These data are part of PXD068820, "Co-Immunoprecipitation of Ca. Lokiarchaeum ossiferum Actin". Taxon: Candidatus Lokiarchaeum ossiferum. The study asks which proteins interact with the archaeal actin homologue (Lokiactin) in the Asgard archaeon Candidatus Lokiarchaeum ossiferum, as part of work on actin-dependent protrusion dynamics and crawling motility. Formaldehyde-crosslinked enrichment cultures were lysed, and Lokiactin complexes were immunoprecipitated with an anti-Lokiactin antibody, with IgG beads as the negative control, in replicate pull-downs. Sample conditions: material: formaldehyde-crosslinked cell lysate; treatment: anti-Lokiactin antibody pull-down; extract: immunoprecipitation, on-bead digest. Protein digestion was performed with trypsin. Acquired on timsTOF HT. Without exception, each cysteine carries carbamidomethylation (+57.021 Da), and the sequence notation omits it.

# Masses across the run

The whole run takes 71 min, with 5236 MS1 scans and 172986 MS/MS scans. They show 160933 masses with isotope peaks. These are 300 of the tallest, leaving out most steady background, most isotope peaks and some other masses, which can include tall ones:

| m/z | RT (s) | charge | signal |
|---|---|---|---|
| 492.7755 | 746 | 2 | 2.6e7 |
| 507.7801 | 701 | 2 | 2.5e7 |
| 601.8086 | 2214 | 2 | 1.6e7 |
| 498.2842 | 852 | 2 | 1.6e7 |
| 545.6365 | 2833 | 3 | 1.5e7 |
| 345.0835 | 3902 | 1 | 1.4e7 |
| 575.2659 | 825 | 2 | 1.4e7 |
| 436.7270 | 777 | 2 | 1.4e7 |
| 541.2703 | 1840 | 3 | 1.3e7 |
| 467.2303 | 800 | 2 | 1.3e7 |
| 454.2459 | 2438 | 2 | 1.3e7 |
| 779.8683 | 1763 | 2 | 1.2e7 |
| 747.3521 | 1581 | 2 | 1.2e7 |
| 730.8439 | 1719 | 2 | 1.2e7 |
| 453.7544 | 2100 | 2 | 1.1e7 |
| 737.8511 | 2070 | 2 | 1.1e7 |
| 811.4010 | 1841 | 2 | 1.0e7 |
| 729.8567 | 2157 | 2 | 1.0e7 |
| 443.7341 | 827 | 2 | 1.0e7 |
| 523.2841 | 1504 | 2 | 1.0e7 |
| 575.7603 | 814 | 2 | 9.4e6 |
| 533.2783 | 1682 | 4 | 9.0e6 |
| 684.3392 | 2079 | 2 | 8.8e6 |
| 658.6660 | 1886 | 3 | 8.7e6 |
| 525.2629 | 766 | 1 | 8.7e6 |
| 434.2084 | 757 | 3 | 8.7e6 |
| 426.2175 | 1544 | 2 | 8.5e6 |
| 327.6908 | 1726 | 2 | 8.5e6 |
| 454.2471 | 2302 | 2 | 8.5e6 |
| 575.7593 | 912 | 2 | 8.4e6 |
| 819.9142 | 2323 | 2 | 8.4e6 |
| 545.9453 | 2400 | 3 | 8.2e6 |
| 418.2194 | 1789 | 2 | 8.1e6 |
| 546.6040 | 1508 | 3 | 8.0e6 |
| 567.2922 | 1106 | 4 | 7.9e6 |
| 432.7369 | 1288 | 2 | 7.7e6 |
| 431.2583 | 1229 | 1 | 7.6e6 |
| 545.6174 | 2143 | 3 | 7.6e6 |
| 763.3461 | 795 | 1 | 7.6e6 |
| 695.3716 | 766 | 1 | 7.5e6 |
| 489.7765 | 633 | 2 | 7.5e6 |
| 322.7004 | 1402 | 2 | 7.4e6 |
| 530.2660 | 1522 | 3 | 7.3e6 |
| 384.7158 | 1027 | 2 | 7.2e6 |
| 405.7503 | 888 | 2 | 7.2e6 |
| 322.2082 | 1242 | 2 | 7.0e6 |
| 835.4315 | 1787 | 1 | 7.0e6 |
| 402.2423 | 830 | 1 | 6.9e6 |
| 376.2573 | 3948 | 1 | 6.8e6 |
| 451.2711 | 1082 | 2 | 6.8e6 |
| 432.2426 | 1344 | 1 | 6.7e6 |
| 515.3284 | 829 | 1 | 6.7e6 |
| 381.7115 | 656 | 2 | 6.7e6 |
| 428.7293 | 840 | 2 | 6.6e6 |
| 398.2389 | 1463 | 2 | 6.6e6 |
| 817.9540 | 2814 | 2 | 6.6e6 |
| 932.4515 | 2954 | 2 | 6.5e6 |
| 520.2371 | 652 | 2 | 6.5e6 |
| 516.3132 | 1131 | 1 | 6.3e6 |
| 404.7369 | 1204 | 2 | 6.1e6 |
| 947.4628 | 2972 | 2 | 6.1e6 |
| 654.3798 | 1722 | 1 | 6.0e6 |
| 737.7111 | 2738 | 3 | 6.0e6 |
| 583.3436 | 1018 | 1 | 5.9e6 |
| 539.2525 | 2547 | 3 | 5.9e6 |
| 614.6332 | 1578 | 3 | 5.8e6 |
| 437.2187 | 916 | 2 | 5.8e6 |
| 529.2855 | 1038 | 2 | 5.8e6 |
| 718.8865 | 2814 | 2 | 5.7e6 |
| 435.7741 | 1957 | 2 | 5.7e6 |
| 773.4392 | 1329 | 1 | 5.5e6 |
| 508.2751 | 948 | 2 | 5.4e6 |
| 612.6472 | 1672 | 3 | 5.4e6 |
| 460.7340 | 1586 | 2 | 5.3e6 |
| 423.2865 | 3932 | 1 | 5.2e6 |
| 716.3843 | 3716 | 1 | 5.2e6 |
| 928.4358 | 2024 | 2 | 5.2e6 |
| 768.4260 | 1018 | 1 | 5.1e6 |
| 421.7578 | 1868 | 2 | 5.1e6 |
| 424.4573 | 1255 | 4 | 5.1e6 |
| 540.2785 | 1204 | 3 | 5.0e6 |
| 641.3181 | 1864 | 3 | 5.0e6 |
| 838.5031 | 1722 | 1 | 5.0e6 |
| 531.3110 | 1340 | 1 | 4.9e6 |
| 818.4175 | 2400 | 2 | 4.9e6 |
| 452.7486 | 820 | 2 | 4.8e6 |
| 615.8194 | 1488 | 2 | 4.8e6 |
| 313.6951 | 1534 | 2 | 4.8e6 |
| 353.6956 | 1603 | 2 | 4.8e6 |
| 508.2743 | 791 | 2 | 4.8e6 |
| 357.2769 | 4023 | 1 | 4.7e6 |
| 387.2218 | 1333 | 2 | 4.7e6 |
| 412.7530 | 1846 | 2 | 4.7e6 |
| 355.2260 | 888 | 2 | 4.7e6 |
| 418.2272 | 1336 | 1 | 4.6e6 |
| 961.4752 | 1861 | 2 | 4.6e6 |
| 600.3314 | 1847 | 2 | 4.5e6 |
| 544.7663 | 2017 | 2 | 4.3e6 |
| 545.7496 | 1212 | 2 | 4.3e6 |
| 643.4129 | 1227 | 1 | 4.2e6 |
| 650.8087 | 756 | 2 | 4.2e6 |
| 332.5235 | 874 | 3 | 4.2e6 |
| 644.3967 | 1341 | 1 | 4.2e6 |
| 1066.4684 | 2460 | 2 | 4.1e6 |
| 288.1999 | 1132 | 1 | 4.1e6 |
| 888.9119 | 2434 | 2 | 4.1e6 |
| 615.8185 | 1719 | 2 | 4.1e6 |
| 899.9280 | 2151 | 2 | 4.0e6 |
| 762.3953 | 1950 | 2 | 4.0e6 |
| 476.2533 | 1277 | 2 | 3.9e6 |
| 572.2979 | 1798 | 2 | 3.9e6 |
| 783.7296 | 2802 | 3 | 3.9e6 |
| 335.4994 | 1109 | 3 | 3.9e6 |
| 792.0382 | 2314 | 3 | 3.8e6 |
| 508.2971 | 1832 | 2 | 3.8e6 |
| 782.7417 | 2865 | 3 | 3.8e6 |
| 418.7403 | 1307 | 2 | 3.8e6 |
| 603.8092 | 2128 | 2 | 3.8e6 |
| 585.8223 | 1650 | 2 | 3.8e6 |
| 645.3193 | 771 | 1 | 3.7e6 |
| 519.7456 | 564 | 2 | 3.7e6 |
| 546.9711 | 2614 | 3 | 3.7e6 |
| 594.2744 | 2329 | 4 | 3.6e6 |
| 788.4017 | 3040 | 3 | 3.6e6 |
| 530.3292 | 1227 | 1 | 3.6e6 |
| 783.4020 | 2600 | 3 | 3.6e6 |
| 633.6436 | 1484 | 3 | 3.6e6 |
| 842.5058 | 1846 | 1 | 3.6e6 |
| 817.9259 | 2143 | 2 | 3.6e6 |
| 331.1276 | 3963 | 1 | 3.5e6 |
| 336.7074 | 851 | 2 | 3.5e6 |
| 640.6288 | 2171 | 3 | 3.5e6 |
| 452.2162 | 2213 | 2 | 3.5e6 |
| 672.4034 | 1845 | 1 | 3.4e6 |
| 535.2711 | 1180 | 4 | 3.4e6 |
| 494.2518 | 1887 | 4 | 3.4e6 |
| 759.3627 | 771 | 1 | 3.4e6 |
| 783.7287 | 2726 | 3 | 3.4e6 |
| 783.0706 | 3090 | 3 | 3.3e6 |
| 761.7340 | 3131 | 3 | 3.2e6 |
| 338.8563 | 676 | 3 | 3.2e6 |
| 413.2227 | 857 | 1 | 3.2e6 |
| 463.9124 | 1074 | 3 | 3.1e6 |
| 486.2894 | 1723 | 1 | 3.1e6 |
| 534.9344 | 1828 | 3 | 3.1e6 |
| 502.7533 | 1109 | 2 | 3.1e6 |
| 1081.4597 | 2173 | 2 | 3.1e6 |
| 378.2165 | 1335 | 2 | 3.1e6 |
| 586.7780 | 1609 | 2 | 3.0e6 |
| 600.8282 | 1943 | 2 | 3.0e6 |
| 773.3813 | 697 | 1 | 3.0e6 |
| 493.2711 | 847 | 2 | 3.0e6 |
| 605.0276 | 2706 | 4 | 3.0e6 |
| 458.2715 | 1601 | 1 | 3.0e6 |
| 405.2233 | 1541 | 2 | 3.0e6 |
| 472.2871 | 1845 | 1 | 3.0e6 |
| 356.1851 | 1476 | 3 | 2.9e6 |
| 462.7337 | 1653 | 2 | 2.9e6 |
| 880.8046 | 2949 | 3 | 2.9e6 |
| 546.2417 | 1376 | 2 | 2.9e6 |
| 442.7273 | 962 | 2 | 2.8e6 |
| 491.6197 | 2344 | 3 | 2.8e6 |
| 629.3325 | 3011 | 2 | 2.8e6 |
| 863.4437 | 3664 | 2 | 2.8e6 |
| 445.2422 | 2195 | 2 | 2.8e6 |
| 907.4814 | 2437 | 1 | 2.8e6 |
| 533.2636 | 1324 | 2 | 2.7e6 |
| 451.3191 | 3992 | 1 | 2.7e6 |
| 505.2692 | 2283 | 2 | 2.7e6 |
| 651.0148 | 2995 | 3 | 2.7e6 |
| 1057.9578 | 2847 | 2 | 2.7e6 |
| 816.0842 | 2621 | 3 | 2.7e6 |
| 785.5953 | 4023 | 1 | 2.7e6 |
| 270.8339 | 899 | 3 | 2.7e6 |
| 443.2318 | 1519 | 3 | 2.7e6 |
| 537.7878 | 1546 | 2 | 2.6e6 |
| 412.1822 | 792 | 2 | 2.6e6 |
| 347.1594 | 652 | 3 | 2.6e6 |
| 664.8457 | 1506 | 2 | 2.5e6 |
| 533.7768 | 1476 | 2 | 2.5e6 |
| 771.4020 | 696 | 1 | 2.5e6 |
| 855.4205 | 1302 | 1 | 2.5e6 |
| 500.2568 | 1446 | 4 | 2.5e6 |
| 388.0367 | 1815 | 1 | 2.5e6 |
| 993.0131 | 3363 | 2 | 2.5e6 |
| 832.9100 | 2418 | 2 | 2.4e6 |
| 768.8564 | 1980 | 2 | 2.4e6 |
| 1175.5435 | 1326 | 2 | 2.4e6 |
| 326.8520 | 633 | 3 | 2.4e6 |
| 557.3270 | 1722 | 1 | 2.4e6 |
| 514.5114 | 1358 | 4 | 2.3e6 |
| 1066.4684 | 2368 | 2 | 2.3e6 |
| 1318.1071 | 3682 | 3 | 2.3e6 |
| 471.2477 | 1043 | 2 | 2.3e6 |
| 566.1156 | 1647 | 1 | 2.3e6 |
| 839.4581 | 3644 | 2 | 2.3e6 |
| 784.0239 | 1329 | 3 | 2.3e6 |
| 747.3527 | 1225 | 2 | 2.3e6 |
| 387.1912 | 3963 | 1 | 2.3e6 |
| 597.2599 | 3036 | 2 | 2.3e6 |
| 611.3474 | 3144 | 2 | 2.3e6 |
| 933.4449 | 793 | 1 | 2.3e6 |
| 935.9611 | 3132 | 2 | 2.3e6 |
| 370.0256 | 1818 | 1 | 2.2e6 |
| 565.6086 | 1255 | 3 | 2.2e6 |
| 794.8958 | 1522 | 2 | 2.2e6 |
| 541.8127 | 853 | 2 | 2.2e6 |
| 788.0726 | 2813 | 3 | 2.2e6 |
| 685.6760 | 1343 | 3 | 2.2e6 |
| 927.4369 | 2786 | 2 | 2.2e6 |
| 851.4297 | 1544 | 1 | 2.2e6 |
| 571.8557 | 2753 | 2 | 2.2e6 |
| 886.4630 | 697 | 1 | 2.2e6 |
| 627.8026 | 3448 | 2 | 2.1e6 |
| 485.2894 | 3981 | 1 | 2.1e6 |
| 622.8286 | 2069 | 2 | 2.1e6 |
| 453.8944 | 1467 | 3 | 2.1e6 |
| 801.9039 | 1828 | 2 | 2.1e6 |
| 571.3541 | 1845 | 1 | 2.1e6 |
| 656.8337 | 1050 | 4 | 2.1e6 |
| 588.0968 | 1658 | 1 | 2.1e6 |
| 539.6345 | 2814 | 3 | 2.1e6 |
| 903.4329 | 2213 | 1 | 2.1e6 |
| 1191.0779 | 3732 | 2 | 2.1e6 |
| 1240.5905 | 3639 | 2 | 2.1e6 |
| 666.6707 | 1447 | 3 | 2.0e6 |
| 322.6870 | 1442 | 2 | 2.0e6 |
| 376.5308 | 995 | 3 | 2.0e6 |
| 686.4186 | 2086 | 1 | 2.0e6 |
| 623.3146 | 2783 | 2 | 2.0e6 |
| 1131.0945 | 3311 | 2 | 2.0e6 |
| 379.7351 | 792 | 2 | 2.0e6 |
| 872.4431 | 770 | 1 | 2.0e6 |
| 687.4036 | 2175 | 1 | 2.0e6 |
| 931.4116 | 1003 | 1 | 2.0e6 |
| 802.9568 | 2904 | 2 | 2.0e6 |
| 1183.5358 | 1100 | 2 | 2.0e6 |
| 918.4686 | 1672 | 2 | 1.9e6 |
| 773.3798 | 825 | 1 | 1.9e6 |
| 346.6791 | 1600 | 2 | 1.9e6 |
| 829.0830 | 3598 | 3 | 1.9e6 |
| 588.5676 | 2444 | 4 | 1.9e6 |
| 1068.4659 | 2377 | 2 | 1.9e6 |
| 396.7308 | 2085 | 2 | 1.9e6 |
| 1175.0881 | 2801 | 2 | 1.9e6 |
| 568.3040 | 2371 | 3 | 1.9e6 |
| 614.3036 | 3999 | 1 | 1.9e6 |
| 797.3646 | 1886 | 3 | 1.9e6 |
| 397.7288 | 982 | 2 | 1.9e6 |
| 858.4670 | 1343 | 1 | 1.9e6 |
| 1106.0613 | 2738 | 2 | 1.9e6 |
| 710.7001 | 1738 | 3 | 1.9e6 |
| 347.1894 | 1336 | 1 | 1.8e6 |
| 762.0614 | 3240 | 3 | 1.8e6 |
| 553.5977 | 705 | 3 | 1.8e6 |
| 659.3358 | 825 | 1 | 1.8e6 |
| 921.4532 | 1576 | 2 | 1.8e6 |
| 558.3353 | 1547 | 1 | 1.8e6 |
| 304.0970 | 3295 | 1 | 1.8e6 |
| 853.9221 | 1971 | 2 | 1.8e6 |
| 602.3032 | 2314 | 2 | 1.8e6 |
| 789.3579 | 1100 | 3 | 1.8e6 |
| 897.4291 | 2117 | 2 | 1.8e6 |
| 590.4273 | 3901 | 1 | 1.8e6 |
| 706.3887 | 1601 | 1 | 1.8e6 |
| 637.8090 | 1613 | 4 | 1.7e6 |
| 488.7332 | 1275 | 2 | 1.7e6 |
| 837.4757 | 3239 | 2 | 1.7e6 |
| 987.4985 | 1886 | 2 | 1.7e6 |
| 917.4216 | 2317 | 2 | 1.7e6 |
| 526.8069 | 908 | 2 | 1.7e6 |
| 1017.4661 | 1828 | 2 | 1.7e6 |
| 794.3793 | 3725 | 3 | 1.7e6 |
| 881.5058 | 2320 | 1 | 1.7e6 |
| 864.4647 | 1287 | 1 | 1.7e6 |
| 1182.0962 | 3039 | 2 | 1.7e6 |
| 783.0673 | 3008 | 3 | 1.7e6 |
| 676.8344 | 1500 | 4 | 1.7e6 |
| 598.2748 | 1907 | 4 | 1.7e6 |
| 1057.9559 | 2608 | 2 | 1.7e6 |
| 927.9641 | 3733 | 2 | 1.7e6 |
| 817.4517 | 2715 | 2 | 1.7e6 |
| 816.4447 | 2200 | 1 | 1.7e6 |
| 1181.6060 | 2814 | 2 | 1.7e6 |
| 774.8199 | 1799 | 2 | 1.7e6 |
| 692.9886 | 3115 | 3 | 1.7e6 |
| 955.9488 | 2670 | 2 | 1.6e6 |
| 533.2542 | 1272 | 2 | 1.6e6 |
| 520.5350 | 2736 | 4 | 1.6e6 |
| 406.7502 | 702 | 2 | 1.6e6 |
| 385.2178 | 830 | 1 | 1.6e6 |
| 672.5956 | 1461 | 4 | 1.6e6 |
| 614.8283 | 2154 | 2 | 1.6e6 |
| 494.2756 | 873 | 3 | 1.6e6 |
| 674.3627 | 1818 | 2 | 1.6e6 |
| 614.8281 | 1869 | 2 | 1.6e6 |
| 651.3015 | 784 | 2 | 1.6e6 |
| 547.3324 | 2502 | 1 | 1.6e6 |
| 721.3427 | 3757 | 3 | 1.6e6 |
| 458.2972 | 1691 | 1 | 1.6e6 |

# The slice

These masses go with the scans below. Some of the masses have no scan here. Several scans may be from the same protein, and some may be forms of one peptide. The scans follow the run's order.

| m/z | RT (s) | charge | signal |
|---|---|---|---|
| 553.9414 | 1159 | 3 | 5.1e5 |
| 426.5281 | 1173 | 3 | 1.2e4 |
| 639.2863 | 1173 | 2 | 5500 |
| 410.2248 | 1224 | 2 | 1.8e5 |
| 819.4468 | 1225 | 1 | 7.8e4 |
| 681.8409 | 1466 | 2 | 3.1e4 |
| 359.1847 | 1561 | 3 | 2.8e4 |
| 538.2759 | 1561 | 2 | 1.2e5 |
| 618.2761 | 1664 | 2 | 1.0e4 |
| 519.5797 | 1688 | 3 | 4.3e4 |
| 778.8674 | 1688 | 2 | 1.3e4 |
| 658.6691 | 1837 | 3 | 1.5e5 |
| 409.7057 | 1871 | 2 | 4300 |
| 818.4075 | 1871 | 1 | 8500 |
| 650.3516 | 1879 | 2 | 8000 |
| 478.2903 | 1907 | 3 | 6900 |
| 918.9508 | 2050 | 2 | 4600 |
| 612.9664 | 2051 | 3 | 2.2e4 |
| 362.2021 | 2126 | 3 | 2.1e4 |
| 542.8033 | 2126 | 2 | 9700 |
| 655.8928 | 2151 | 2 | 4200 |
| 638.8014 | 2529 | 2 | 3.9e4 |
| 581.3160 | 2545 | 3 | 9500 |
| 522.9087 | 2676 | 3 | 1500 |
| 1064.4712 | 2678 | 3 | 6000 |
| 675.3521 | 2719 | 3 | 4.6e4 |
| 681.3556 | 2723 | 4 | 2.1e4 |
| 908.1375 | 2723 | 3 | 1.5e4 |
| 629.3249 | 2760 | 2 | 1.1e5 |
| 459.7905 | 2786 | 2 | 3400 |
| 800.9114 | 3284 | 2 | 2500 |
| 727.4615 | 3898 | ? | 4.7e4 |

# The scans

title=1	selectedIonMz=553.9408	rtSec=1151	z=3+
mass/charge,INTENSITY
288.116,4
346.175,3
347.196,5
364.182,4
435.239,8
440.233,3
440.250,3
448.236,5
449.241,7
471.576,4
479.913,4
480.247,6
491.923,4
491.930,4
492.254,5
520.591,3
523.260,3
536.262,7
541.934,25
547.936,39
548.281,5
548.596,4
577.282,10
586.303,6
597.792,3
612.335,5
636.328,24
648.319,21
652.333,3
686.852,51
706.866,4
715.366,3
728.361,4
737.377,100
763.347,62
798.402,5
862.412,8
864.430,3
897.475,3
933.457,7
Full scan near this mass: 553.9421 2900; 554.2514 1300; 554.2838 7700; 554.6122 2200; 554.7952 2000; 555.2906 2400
Peptide call: unidentified

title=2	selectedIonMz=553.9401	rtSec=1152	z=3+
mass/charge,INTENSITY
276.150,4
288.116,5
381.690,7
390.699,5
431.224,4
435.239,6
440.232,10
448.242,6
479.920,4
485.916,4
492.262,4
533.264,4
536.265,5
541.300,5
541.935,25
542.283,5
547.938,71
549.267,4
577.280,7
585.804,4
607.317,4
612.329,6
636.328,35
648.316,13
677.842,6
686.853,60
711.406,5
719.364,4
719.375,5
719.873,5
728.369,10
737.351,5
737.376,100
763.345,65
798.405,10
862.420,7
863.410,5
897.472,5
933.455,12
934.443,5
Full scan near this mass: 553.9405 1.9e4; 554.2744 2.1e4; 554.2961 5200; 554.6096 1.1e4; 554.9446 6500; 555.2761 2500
Peptide call: unassigned

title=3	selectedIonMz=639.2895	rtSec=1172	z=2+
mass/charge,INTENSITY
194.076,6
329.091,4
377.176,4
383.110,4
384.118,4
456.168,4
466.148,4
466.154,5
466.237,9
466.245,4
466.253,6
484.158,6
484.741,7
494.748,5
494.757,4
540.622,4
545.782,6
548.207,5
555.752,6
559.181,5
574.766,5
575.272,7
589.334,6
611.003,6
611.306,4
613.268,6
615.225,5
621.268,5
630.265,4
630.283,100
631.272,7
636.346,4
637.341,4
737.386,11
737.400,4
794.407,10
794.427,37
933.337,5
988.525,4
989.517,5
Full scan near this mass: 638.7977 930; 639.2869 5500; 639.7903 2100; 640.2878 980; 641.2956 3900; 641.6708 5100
Peptide call: ECGHGTYGAGLR
Conf.: very high
Source protein: Large ribosomal subunit protein eL42 (rpl44e, A0ABY6HP30)
Peak annotations: 329.091 [b3-H2O], 466.148 [b4-H2O], 466.237 [y9 2+], 484.158 [b4], 494.748 [y10 2+], 574.766 [y11 2+], 575.272 [y11 2+ 13C], 630.283 [precursor-H2O 2+], 636.346 [y6], 737.400 [y7], 794.407 [y8], 933.337 [b9]

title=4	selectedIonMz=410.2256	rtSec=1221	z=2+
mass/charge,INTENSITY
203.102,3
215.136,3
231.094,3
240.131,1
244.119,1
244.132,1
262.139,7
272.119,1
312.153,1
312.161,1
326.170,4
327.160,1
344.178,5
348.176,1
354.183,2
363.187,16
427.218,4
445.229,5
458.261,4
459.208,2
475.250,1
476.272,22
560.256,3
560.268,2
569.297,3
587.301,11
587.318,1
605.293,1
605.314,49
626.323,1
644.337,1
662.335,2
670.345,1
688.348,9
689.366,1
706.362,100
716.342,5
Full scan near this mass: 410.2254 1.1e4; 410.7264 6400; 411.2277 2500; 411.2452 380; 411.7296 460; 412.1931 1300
Peptide call: ITELTDK
Conf.: very high
Source protein: Chromosome partition protein Smc (NEF87_002809, A0ABY6HSN6)
Peak annotations: 215.136 [b2], 244.132 [y2-H2O], 262.139 [y2], 326.170 [b3-H2O], 344.178 [b3], 363.187 [y3], 445.229 [int TELT], 458.261 [y4-H2O], 459.208 [int ELTD], 476.272 [y4], 587.301 [y5-H2O], 605.314 [y5], 688.348 [y6-H2O], 706.362 [y6]

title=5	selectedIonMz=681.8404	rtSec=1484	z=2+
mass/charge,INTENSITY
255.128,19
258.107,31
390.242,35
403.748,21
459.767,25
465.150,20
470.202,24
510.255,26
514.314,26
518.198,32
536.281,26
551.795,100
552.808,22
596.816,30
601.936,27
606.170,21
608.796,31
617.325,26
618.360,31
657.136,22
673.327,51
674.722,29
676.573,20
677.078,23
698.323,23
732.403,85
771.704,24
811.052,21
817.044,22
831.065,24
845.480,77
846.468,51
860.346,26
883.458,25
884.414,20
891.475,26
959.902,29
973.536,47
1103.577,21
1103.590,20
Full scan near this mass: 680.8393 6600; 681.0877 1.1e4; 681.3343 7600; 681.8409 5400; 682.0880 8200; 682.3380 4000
Peptide call: MEEQLNDISRK
Conf.: very high
Source protein: Chromosome partition protein Smc (NEF87_002809, A0ABY6HSN6)
Peak annotations: 258.107 [int EQ], 390.242 [y3], 518.198 [b4], 551.795 [y9 2+], 608.796 [b10 2+], 618.360 [y5], 673.327 [precursor-NH3 2+], 732.403 [y6], 845.480 [y7], 860.346 [b7], 973.536 [y8]

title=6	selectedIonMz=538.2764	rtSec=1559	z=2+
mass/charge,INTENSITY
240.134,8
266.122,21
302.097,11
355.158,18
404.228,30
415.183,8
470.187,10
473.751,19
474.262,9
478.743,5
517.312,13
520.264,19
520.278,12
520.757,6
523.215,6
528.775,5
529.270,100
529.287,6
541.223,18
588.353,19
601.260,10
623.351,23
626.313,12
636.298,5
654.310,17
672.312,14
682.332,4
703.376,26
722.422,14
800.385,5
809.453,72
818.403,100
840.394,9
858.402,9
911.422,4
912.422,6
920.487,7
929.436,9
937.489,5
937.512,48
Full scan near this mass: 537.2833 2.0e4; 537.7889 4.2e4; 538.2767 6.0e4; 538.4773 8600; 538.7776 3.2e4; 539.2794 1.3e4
Peptide call: EKDDALWAK
Conf.: very high
Source protein: Chromosome partition protein Smc (NEF87_002809, A0ABY6HSN6)
Peak annotations: 240.134 [b2-H2O], 302.097 [int DDA], 355.158 [b3-H2O], 404.228 [y3], 415.183 [int DDAL], 470.187 [b4-H2O], 473.751 [y8 2+], 517.312 [y4], 529.270 [precursor-H2O 2+], 541.223 [b5-H2O], 588.353 [y5], 654.310 [b6-H2O], 703.376 [y6], 800.385 [y7-H2O], 818.403 [y7], 840.394 [b7-H2O], 858.402 [b7], 911.422 [b8-H2O], 929.436 [b8]

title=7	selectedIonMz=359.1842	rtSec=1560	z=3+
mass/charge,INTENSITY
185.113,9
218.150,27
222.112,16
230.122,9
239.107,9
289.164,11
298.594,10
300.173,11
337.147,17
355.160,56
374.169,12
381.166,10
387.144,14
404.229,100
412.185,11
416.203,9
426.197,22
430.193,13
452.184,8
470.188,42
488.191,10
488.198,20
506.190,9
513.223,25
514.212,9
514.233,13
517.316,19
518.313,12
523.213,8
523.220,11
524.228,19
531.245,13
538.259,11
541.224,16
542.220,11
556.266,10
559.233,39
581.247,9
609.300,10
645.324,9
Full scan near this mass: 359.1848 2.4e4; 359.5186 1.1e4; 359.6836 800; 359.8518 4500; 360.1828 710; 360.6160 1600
Peptide call: EKDDALWAK
Conf.: very high
Source protein: Chromosome partition protein Smc (NEF87_002809, A0ABY6HSN6)
Peak annotations: 218.150 [y2], 300.173 [int LW], 355.160 [b3-H2O], 404.229 [y3], 430.193 [int KDDA], 470.188 [b4-H2O], 488.198 [b4], 517.316 [y4], 531.245 [a5], 541.224 [b5-H2O], 559.233 [b5]

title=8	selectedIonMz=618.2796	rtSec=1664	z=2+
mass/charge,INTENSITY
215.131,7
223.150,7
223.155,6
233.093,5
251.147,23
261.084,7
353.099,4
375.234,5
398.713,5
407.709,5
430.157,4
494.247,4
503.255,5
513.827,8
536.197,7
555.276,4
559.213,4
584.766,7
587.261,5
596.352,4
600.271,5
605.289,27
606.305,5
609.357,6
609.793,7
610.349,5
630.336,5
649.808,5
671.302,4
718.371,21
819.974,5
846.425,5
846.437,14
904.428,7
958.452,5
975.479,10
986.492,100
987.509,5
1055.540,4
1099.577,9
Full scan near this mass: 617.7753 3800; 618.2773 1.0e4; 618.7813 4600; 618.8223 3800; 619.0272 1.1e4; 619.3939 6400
Peptide call: MEEQLN(deam)DISR
Conf.: high
Source protein: Chromosome partition protein Smc (NEF87_002809, A0ABY6HSN6)
Peak annotations: 233.093 [a2], 375.234 [y3], 605.289 [y5], 718.371 [y6], 846.437 [y7], 958.452 [y8-NH3], 975.479 [y8]

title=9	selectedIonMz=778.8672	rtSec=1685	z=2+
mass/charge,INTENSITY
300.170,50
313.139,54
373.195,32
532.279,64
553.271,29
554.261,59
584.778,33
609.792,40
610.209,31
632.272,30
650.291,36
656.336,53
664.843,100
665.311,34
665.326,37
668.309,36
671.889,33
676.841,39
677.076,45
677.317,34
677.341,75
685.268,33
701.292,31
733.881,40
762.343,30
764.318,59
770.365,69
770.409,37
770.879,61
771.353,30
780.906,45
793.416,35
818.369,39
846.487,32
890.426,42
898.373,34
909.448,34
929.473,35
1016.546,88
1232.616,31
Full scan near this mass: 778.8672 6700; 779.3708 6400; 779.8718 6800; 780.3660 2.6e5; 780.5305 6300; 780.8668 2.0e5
Peptide call: NRGWYVNNYQDK
Conf.: high
Source protein: Chromosome partition protein Smc (NEF87_002809, A0ABY6HSN6)
Peak annotations: 553.271 [y4], 650.291 [y5-NH3], 677.317 [b5], 764.318 [y6-NH3], 770.365 [precursor-NH3 2+], 890.426 [b7]

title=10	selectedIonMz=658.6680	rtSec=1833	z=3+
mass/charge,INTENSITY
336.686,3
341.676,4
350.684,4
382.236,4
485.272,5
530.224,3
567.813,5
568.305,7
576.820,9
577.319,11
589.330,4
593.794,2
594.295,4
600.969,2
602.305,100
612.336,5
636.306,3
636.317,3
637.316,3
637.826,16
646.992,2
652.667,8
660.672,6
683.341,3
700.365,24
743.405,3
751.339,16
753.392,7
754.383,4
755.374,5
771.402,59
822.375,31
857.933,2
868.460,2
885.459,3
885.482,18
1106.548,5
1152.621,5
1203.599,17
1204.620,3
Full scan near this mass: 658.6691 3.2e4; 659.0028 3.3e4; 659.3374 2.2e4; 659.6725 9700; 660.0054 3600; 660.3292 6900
Peptide call: unidentified

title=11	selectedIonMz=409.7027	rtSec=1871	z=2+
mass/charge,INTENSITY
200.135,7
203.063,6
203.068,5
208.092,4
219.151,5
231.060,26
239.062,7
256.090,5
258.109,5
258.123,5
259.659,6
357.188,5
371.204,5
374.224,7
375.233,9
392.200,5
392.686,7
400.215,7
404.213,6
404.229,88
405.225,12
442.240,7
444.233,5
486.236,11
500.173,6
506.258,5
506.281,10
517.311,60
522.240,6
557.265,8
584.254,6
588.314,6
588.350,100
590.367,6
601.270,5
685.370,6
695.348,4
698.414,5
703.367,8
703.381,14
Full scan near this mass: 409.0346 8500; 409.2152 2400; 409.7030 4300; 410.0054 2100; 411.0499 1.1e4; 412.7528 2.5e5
Against scan 7, this peptide measures about 257.14 Da lighter. Recurring here: scan 7's y3 and y4. Moved by the same mass: that scan's b4 to 231.060 (b2 here).
Peptide call: DDALWAK
Conf.: very high
Source protein: Chromosome partition protein Smc (NEF87_002809, A0ABY6HSN6)
Peak annotations: 203.068 [a2], 231.060 [b2], 258.123 [int WA], 404.229 [y3], 486.236 [int DALW], 517.311 [y4], 588.350 [y5], 601.270 [b5], 685.370 [y6-H2O], 703.381 [y6]

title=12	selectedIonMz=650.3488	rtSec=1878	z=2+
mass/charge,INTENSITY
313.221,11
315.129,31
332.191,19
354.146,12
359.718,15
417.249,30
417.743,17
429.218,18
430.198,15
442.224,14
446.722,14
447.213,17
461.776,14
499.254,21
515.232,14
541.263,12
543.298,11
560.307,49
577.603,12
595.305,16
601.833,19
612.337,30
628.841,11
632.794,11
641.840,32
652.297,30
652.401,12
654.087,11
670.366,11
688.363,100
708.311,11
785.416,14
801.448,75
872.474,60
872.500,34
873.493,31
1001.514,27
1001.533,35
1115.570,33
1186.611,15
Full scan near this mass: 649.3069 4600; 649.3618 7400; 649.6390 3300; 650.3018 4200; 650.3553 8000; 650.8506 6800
Peptide call: LANEAIQLDQGK
Conf.: very high
Source protein: Cell division protein C (NEF87_001466, A0ABY6HRJ4)
Peak annotations: 315.129 [int ANE], 332.191 [y3], 429.218 [y4-H2O], 430.198 [y4-NH3], 447.213 [y4], 499.254 [b5], 560.307 [y5], 595.305 [b6-NH3], 612.337 [b6], 641.840 [precursor-NH3 2+], 688.363 [y6], 801.448 [y7], 872.474 [y8], 1001.533 [y9], 1115.570 [y10], 1186.611 [y11]

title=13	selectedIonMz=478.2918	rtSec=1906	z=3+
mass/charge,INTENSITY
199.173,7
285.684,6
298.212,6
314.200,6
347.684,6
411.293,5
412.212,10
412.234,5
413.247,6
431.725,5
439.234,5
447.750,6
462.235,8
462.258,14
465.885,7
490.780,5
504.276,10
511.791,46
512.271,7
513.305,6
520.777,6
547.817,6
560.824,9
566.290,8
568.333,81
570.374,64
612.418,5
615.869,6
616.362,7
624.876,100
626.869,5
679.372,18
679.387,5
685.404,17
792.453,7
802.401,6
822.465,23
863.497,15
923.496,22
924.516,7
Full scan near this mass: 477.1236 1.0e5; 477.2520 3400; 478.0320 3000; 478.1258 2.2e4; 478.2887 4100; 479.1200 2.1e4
Peptide call: ALLIVTHDPAVRK
Conf.: very high
Source protein: Vitamin B12 import ATP-binding protein BtuD (NEF87_001423, A0ABY6HP87)
Peak annotations: 285.684 [y5 2+], 298.212 [b3], 411.293 [b4], 462.258 [y8 2+], 511.791 [y9 2+], 568.333 [y10 2+], 570.374 [y5], 615.869 [y11-H2O 2+], 616.362 [y11-NH3 2+], 624.876 [y11 2+], 685.404 [y6], 822.465 [y7], 863.497 [b8], 923.496 [y8]

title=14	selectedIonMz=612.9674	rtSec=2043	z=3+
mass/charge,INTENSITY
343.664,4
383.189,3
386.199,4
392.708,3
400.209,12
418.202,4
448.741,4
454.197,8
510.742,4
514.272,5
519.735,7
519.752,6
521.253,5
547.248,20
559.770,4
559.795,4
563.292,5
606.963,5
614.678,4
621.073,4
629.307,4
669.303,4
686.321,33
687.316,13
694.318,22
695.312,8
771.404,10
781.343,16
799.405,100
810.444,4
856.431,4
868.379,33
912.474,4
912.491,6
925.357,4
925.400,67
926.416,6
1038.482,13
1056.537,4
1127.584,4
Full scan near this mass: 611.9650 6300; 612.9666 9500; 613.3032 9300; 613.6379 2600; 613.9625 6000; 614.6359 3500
Peptide call: SRAAQDGLIGSSFEQDR
Conf.: very high
Source protein: Chromosome partition protein Smc (NEF87_002809, A0ABY6HSN6)
Peak annotations: 343.664 [b7 2+], 400.209 [b8 2+], 418.202 [y3], 454.197 [y8-H2O 2+], 510.742 [y9-H2O 2+], 514.272 [b5], 519.752 [y9 2+], 547.248 [y4], 563.292 [b12-H2O 2+], 606.963 [precursor-H2O 3+], 629.307 [b6], 669.303 [b7-NH3], 686.321 [b7], 694.318 [y5], 781.343 [y6], 799.405 [b8], 868.379 [y7], 912.491 [b9], 925.400 [y8], 1038.482 [y9], 1056.537 [b11]

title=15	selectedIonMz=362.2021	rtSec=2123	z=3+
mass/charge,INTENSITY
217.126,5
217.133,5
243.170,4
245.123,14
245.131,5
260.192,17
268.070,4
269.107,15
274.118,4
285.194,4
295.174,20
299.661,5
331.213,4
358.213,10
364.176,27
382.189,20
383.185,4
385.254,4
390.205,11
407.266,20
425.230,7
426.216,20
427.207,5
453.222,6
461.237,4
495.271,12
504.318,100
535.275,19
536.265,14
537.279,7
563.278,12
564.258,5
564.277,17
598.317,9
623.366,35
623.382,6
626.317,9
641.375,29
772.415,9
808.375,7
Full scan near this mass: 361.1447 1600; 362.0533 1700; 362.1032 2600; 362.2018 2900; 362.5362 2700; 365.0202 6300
Peptide call: QALMHPFIK
Conf.: very high
Source protein: Chromosome partition protein Smc (NEF87_002809, A0ABY6HSN6)
Peak annotations: 243.170 [y2-NH3], 245.131 [int LM], 260.192 [y2], 269.107 [int MH], 285.194 [a3], 295.174 [b3-H2O], 358.213 [int PFI], 382.189 [int LMH], 407.266 [y3], 426.216 [b4-H2O], 427.207 [b4-NH3], 461.237 [b8-NH3 2+], 495.271 [int HPFI], 504.318 [y4], 563.278 [b5-H2O], 564.258 [b5-NH3], 641.375 [y5], 772.415 [y6], 808.375 [b7-NH3]

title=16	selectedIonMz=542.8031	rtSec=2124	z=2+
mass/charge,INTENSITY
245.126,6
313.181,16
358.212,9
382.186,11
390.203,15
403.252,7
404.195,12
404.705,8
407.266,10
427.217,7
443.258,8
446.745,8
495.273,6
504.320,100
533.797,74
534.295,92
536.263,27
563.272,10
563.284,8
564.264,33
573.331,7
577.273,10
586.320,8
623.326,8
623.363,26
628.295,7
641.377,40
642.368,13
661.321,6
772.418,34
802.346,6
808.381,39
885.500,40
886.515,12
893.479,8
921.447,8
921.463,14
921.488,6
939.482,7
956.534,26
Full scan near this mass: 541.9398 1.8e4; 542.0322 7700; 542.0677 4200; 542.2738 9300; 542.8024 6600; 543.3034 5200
Same neutral mass as scan 15, at another charge and at about the same time. The peaks in common include scan 15's y3, y4, y5 and y6.
Peptide call: QALMHPFIK
Conf.: very high
Source protein: Chromosome partition protein Smc (NEF87_002809, A0ABY6HSN6)
Peak annotations: 245.126 [int PF], 358.212 [int PFI], 382.186 [int HPF], 407.266 [y3], 443.258 [y7 2+], 495.273 [int HPFI], 504.320 [y4], 533.797 [precursor-H2O 2+], 534.295 [precursor-NH3 2+], 563.272 [b5-H2O], 564.264 [b5-NH3], 641.377 [y5], 661.321 [b6-NH3], 772.418 [y6], 808.381 [b7-NH3], 885.500 [y7], 921.463 [b8-NH3], 956.534 [y8]

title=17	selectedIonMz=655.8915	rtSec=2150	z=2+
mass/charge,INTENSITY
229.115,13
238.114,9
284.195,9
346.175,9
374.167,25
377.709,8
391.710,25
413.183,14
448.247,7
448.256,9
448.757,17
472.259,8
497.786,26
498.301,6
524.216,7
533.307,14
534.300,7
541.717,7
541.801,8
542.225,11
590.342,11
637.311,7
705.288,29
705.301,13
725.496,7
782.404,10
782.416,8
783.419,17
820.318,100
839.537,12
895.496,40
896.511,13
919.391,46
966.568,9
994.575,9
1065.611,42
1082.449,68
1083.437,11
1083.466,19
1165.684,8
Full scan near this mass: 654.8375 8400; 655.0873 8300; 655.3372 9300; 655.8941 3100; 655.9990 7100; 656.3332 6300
Peptide call: no confident match

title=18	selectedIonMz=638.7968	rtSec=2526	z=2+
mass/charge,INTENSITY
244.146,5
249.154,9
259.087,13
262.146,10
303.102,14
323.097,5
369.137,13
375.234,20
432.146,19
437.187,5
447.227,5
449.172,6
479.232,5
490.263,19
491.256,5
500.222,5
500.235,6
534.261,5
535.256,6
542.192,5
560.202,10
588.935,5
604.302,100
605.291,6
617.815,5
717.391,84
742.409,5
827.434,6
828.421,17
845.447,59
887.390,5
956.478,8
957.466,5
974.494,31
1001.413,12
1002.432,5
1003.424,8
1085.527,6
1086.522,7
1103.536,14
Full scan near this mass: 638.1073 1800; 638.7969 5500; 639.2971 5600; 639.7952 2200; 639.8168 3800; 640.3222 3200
Peptide call: (ac)-MEEQLNDISR
Conf.: very high
Source protein: Chromosome partition protein Smc (NEF87_002809, A0ABY6HSN6)
Peak annotations: 262.146 [y2], 303.102 [b2], 375.234 [y3], 432.146 [b3], 479.232 [y8-NH3 2+], 490.263 [y4], 500.235 [int EEQL], 542.192 [b4-H2O], 560.202 [b4], 604.302 [y5], 717.391 [y6], 827.434 [y7-H2O], 828.421 [y7-NH3], 845.447 [y7], 956.478 [y8-H2O], 957.466 [y8-NH3], 974.494 [y8], 1085.527 [y9-H2O], 1086.522 [y9-NH3], 1103.536 [y9]

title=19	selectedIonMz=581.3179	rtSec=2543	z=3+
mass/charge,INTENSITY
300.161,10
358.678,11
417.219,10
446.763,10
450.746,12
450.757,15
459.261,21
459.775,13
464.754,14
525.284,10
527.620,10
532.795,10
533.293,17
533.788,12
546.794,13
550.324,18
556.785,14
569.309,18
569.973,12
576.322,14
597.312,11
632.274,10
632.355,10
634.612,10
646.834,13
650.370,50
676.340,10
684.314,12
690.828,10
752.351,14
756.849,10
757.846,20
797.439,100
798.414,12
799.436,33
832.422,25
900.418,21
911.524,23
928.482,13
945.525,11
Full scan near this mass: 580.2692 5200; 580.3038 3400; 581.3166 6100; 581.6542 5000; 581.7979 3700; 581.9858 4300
Peptide call: KIDKMDTLFTSTLTK
Conf.: high
Source protein: Chromosome partition protein Smc (NEF87_002809, A0ABY6HSN6)
Peak annotations: 300.161 [b5-NH3 2+], 446.763 [y8-H2O 2+], 546.794 [b9 2+], 597.312 [b10 2+], 632.355 [y6-H2O], 650.370 [y6], 797.439 [y7], 798.414 [b14 2+], 832.422 [b7], 928.482 [b8-NH3], 945.525 [b8]

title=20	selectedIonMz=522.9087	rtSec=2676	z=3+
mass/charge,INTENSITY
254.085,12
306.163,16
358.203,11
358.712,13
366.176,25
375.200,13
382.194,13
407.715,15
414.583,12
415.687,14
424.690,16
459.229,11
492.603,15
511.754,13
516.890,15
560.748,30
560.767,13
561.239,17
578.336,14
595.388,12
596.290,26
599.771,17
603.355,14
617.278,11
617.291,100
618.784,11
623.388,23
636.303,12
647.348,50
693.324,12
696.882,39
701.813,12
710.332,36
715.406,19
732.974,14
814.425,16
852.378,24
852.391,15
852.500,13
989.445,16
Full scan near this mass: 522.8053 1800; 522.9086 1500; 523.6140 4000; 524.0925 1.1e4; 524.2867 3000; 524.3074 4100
Peptide call: FWIMHDTNFGNGK
Conf.: very high
Source protein: Flavodoxin-like domain-containing protein (NEF87_004382, A0ABY6I0I4)
Peak annotations: 306.163 [a2], 375.200 [y4], 382.194 [int IMH], 415.687 [b6 2+], 560.748 [y10 2+], 617.291 [y11 2+], 636.303 [y6], 701.813 [b12-H2O 2+], 710.332 [y12 2+], 852.378 [y8], 989.445 [y9]

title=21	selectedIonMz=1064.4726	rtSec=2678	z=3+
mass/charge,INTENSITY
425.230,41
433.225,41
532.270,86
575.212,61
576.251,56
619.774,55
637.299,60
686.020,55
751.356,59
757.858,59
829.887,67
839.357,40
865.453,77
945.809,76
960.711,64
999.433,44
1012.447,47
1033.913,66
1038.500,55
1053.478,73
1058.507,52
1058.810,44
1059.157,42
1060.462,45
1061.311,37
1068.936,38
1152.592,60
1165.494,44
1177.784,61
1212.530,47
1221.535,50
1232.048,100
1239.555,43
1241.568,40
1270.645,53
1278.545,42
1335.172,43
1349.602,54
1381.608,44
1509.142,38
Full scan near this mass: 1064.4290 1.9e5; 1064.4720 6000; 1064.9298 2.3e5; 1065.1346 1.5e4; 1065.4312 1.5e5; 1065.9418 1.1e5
Peptide call: unknown

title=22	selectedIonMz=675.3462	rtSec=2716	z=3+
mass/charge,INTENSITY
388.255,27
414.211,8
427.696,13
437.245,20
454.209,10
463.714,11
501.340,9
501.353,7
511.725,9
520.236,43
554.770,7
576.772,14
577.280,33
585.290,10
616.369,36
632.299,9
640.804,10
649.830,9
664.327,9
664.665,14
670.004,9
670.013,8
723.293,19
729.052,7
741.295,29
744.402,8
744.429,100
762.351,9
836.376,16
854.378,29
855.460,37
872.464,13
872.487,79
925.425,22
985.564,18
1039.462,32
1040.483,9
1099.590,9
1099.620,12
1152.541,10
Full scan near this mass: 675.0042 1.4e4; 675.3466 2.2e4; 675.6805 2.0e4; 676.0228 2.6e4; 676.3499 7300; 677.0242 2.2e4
Peptide call: EQMHSQLANLQQDLLQK
Conf.: very high
Source protein: Chromosome partition protein Smc (NEF87_002809, A0ABY6HSN6)
Peak annotations: 388.255 [y3], 427.696 [b7 2+], 454.209 [b8-H2O 2+], 501.340 [y4], 511.725 [b9-NH3 2+], 520.236 [b9 2+], 576.772 [b10 2+], 616.369 [y5], 632.299 [b11-NH3 2+], 640.804 [b11 2+], 723.293 [b6-H2O], 741.295 [b6], 744.429 [y6], 762.351 [b13 2+], 836.376 [b7-H2O], 854.378 [b7], 855.460 [y7-NH3], 872.487 [y7], 925.425 [b8], 985.564 [y8], 1039.462 [b9], 1099.620 [y9], 1152.541 [b10]

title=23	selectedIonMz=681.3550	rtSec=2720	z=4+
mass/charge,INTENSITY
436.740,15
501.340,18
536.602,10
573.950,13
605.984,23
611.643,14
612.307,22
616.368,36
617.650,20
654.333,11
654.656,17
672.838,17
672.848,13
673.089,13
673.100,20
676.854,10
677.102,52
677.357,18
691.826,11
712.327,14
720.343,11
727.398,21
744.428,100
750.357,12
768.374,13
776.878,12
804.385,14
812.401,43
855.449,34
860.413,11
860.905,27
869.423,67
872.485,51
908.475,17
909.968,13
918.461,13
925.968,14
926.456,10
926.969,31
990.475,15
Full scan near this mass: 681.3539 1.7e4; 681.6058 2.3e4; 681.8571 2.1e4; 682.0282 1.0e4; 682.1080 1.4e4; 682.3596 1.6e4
Relative to scan 22, the neutral mass is about 698.37 Da heavier. The peaks in common include that scan's y4, y5, y6 and y7. Shifted by that mass, divided by the ion's charge: that scan's b7 2+ to 776.878 (b13 2+ here), b9 2+ to 869.423 (b15 2+ here), b10 2+ to 925.968 (b16 2+ here).
Peptide call: QITAEREQMHSQLANLQQDLLQK
Conf.: high
Source protein: Chromosome partition protein Smc (NEF87_002809, A0ABY6HSN6)
Peak annotations: 436.740 [y7 2+], 501.340 [y4], 616.368 [y5], 617.650 [b16 3+], 676.854 [precursor-H2O 4+], 677.102 [precursor-NH3 4+], 677.357 [precursor-NH3 4+ 13C], 720.343 [b12 2+], 727.398 [y6-NH3], 744.428 [y6], 768.374 [b13-NH3 2+], 776.878 [b13 2+], 812.401 [b14 2+], 855.449 [y7-NH3], 860.413 [b15-H2O 2+], 860.905 [b15-NH3 2+], 869.423 [b15 2+], 872.485 [y7], 925.968 [b16 2+]

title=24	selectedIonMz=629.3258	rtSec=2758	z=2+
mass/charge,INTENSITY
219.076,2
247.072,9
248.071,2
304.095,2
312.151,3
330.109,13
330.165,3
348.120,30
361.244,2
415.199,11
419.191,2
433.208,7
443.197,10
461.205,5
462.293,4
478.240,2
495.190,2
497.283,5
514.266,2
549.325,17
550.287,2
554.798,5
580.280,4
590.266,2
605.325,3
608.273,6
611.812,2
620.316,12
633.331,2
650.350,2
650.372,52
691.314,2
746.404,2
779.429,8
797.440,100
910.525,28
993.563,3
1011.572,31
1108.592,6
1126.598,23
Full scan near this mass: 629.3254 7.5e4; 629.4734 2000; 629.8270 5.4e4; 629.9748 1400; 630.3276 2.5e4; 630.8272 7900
Relative to scan 19, this peptide measures about 484.29 Da lighter. Recurring here: that scan's y6 and y7. Moved by the same mass: that scan's b7 to 348.120 (b3 here).
Peptide call: MDTLFTSTLTK
Conf.: very high
Source protein: Chromosome partition protein Smc (NEF87_002809, A0ABY6HSN6)
Peak annotations: 219.076 [a2], 247.072 [b2], 330.109 [b3-H2O], 330.165 [int DTL], 348.120 [b3], 361.244 [y3], 433.208 [a4], 443.197 [b4-H2O], 461.205 [b4], 462.293 [y4], 497.283 [y9-H2O 2+], 549.325 [y5], 554.798 [y10-H2O 2+], 580.280 [a5], 590.266 [b5-H2O], 608.273 [b5], 620.316 [precursor-H2O 2+], 650.372 [y6], 691.314 [b6-H2O], 779.429 [y7-H2O], 797.440 [y7], 910.525 [y8], 993.563 [y9-H2O], 1011.572 [y9], 1108.592 [y10-H2O], 1126.598 [y10]

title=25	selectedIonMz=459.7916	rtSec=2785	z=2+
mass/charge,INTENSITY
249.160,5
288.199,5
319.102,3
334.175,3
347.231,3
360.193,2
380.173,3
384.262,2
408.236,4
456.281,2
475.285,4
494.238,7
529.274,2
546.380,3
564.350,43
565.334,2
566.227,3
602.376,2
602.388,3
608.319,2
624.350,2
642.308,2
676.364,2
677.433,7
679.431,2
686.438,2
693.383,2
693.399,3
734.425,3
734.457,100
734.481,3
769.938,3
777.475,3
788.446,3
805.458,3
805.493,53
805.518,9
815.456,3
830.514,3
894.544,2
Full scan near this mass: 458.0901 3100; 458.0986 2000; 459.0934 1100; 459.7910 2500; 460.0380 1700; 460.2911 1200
Peptide call: LAGLYIIR
Conf.: very high
Source protein: Uncharacterized protein (NEF87_004032, A0ABY6HW54)
Peak annotations: 288.199 [y2], 334.175 [int GLY], 384.262 [y3-NH3], 564.350 [y4], 677.433 [y5], 734.457 [y6], 805.493 [y7]

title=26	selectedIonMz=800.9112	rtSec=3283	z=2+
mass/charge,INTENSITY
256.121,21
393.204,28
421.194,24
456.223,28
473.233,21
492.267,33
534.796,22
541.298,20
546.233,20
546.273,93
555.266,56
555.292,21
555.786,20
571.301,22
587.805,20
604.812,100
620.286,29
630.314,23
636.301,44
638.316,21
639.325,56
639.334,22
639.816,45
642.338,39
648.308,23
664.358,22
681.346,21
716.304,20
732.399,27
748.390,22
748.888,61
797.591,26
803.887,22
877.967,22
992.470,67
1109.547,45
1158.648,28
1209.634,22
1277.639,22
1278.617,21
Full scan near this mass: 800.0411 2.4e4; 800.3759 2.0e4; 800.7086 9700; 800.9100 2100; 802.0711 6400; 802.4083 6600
Peptide call: QSSGLYSLSSVVSVTS
Conf.: high
Peak annotations: 393.204 [y4], 473.233 [b5], 492.267 [y5], 636.301 [b6], 992.470 [b10-H2O], 1109.547 [b11], 1277.639 [b13-H2O], 1278.617 [b13-NH3]

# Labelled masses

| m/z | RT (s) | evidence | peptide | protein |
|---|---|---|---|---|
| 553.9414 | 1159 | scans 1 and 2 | not assigned | - |
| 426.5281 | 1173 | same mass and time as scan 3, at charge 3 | ECGHGTYGAGLR | rpl44e |
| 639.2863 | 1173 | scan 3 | ECGHGTYGAGLR | rpl44e |
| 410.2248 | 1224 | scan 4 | ITELTDK | Chromosome partition protein Smc (A0ABY6HSN6) |
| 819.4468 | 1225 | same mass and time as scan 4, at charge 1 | ITELTDK | Chromosome partition protein Smc (A0ABY6HSN6) |
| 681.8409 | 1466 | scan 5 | MEEQLNDISRK | Chromosome partition protein Smc (A0ABY6HSN6) |
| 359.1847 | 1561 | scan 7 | EKDDALWAK | Chromosome partition protein Smc (A0ABY6HSN6) |
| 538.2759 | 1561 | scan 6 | EKDDALWAK | Chromosome partition protein Smc (A0ABY6HSN6) |
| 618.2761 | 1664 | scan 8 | MEEQLN(deam)DISR | Chromosome partition protein Smc (A0ABY6HSN6) |
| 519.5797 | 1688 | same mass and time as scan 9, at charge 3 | NRGWYVNNYQDK | Chromosome partition protein Smc (A0ABY6HSN6) |
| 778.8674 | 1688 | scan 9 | NRGWYVNNYQDK | Chromosome partition protein Smc (A0ABY6HSN6) |
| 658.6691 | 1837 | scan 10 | not assigned | - |
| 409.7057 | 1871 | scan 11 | DDALWAK | Chromosome partition protein Smc (A0ABY6HSN6) |
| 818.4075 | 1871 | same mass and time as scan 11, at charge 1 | DDALWAK | Chromosome partition protein Smc (A0ABY6HSN6) |
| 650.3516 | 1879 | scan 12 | LANEAIQLDQGK | Cell division protein C (A0ABY6HRJ4) |
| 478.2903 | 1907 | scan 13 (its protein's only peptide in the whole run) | ALLIVTHDPAVRK | Vitamin B12 import ATP-binding protein BtuD (A0ABY6HP87) (rests on one peptide) |
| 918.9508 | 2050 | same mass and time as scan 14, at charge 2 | SRAAQDGLIGSSFEQDR | Chromosome partition protein Smc (A0ABY6HSN6) |
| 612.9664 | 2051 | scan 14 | SRAAQDGLIGSSFEQDR | Chromosome partition protein Smc (A0ABY6HSN6) |
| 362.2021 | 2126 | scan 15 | QALMHPFIK | Chromosome partition protein Smc (A0ABY6HSN6) |
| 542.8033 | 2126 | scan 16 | QALMHPFIK | Chromosome partition protein Smc (A0ABY6HSN6) |
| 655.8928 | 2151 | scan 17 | not assigned | - |
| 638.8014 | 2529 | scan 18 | (ac)-MEEQLNDISR | Chromosome partition protein Smc (A0ABY6HSN6) |
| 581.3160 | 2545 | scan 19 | KIDKMDTLFTSTLTK | Chromosome partition protein Smc (A0ABY6HSN6) |
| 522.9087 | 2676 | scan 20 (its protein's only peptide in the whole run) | FWIMHDTNFGNGK | Flavodoxin-like domain-containing protein (A0ABY6I0I4) (rests on one peptide) |
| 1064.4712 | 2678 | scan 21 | not assigned | - |
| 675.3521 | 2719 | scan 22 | EQMHSQLANLQQDLLQK | Chromosome partition protein Smc (A0ABY6HSN6) |
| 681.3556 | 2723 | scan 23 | QITAEREQMHSQLANLQQDLLQK | Chromosome partition protein Smc (A0ABY6HSN6) |
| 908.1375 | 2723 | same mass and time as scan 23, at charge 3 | QITAEREQMHSQLANLQQDLLQK | Chromosome partition protein Smc (A0ABY6HSN6) |
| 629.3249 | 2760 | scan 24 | MDTLFTSTLTK | Chromosome partition protein Smc (A0ABY6HSN6) |
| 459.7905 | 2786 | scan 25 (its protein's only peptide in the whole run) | LAGLYIIR | Uncharacterized protein (A0ABY6HW54) (rests on one peptide) |
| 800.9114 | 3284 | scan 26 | QSSGLYSLSSVVSVTS | - |
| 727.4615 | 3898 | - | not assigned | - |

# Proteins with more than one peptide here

- Scans 4, 5, 6, 7, 8, 9, 11, 14, 15, 16, 18, 19, 22, 23 and 24: 12 peptides of Chromosome partition protein Smc (NEF87_002809, A0ABY6HSN6). These scans cover residues 1-25, 40-46, 53-61, 67-89, 100-116, 215-226 and 264-272 of its 276 residues.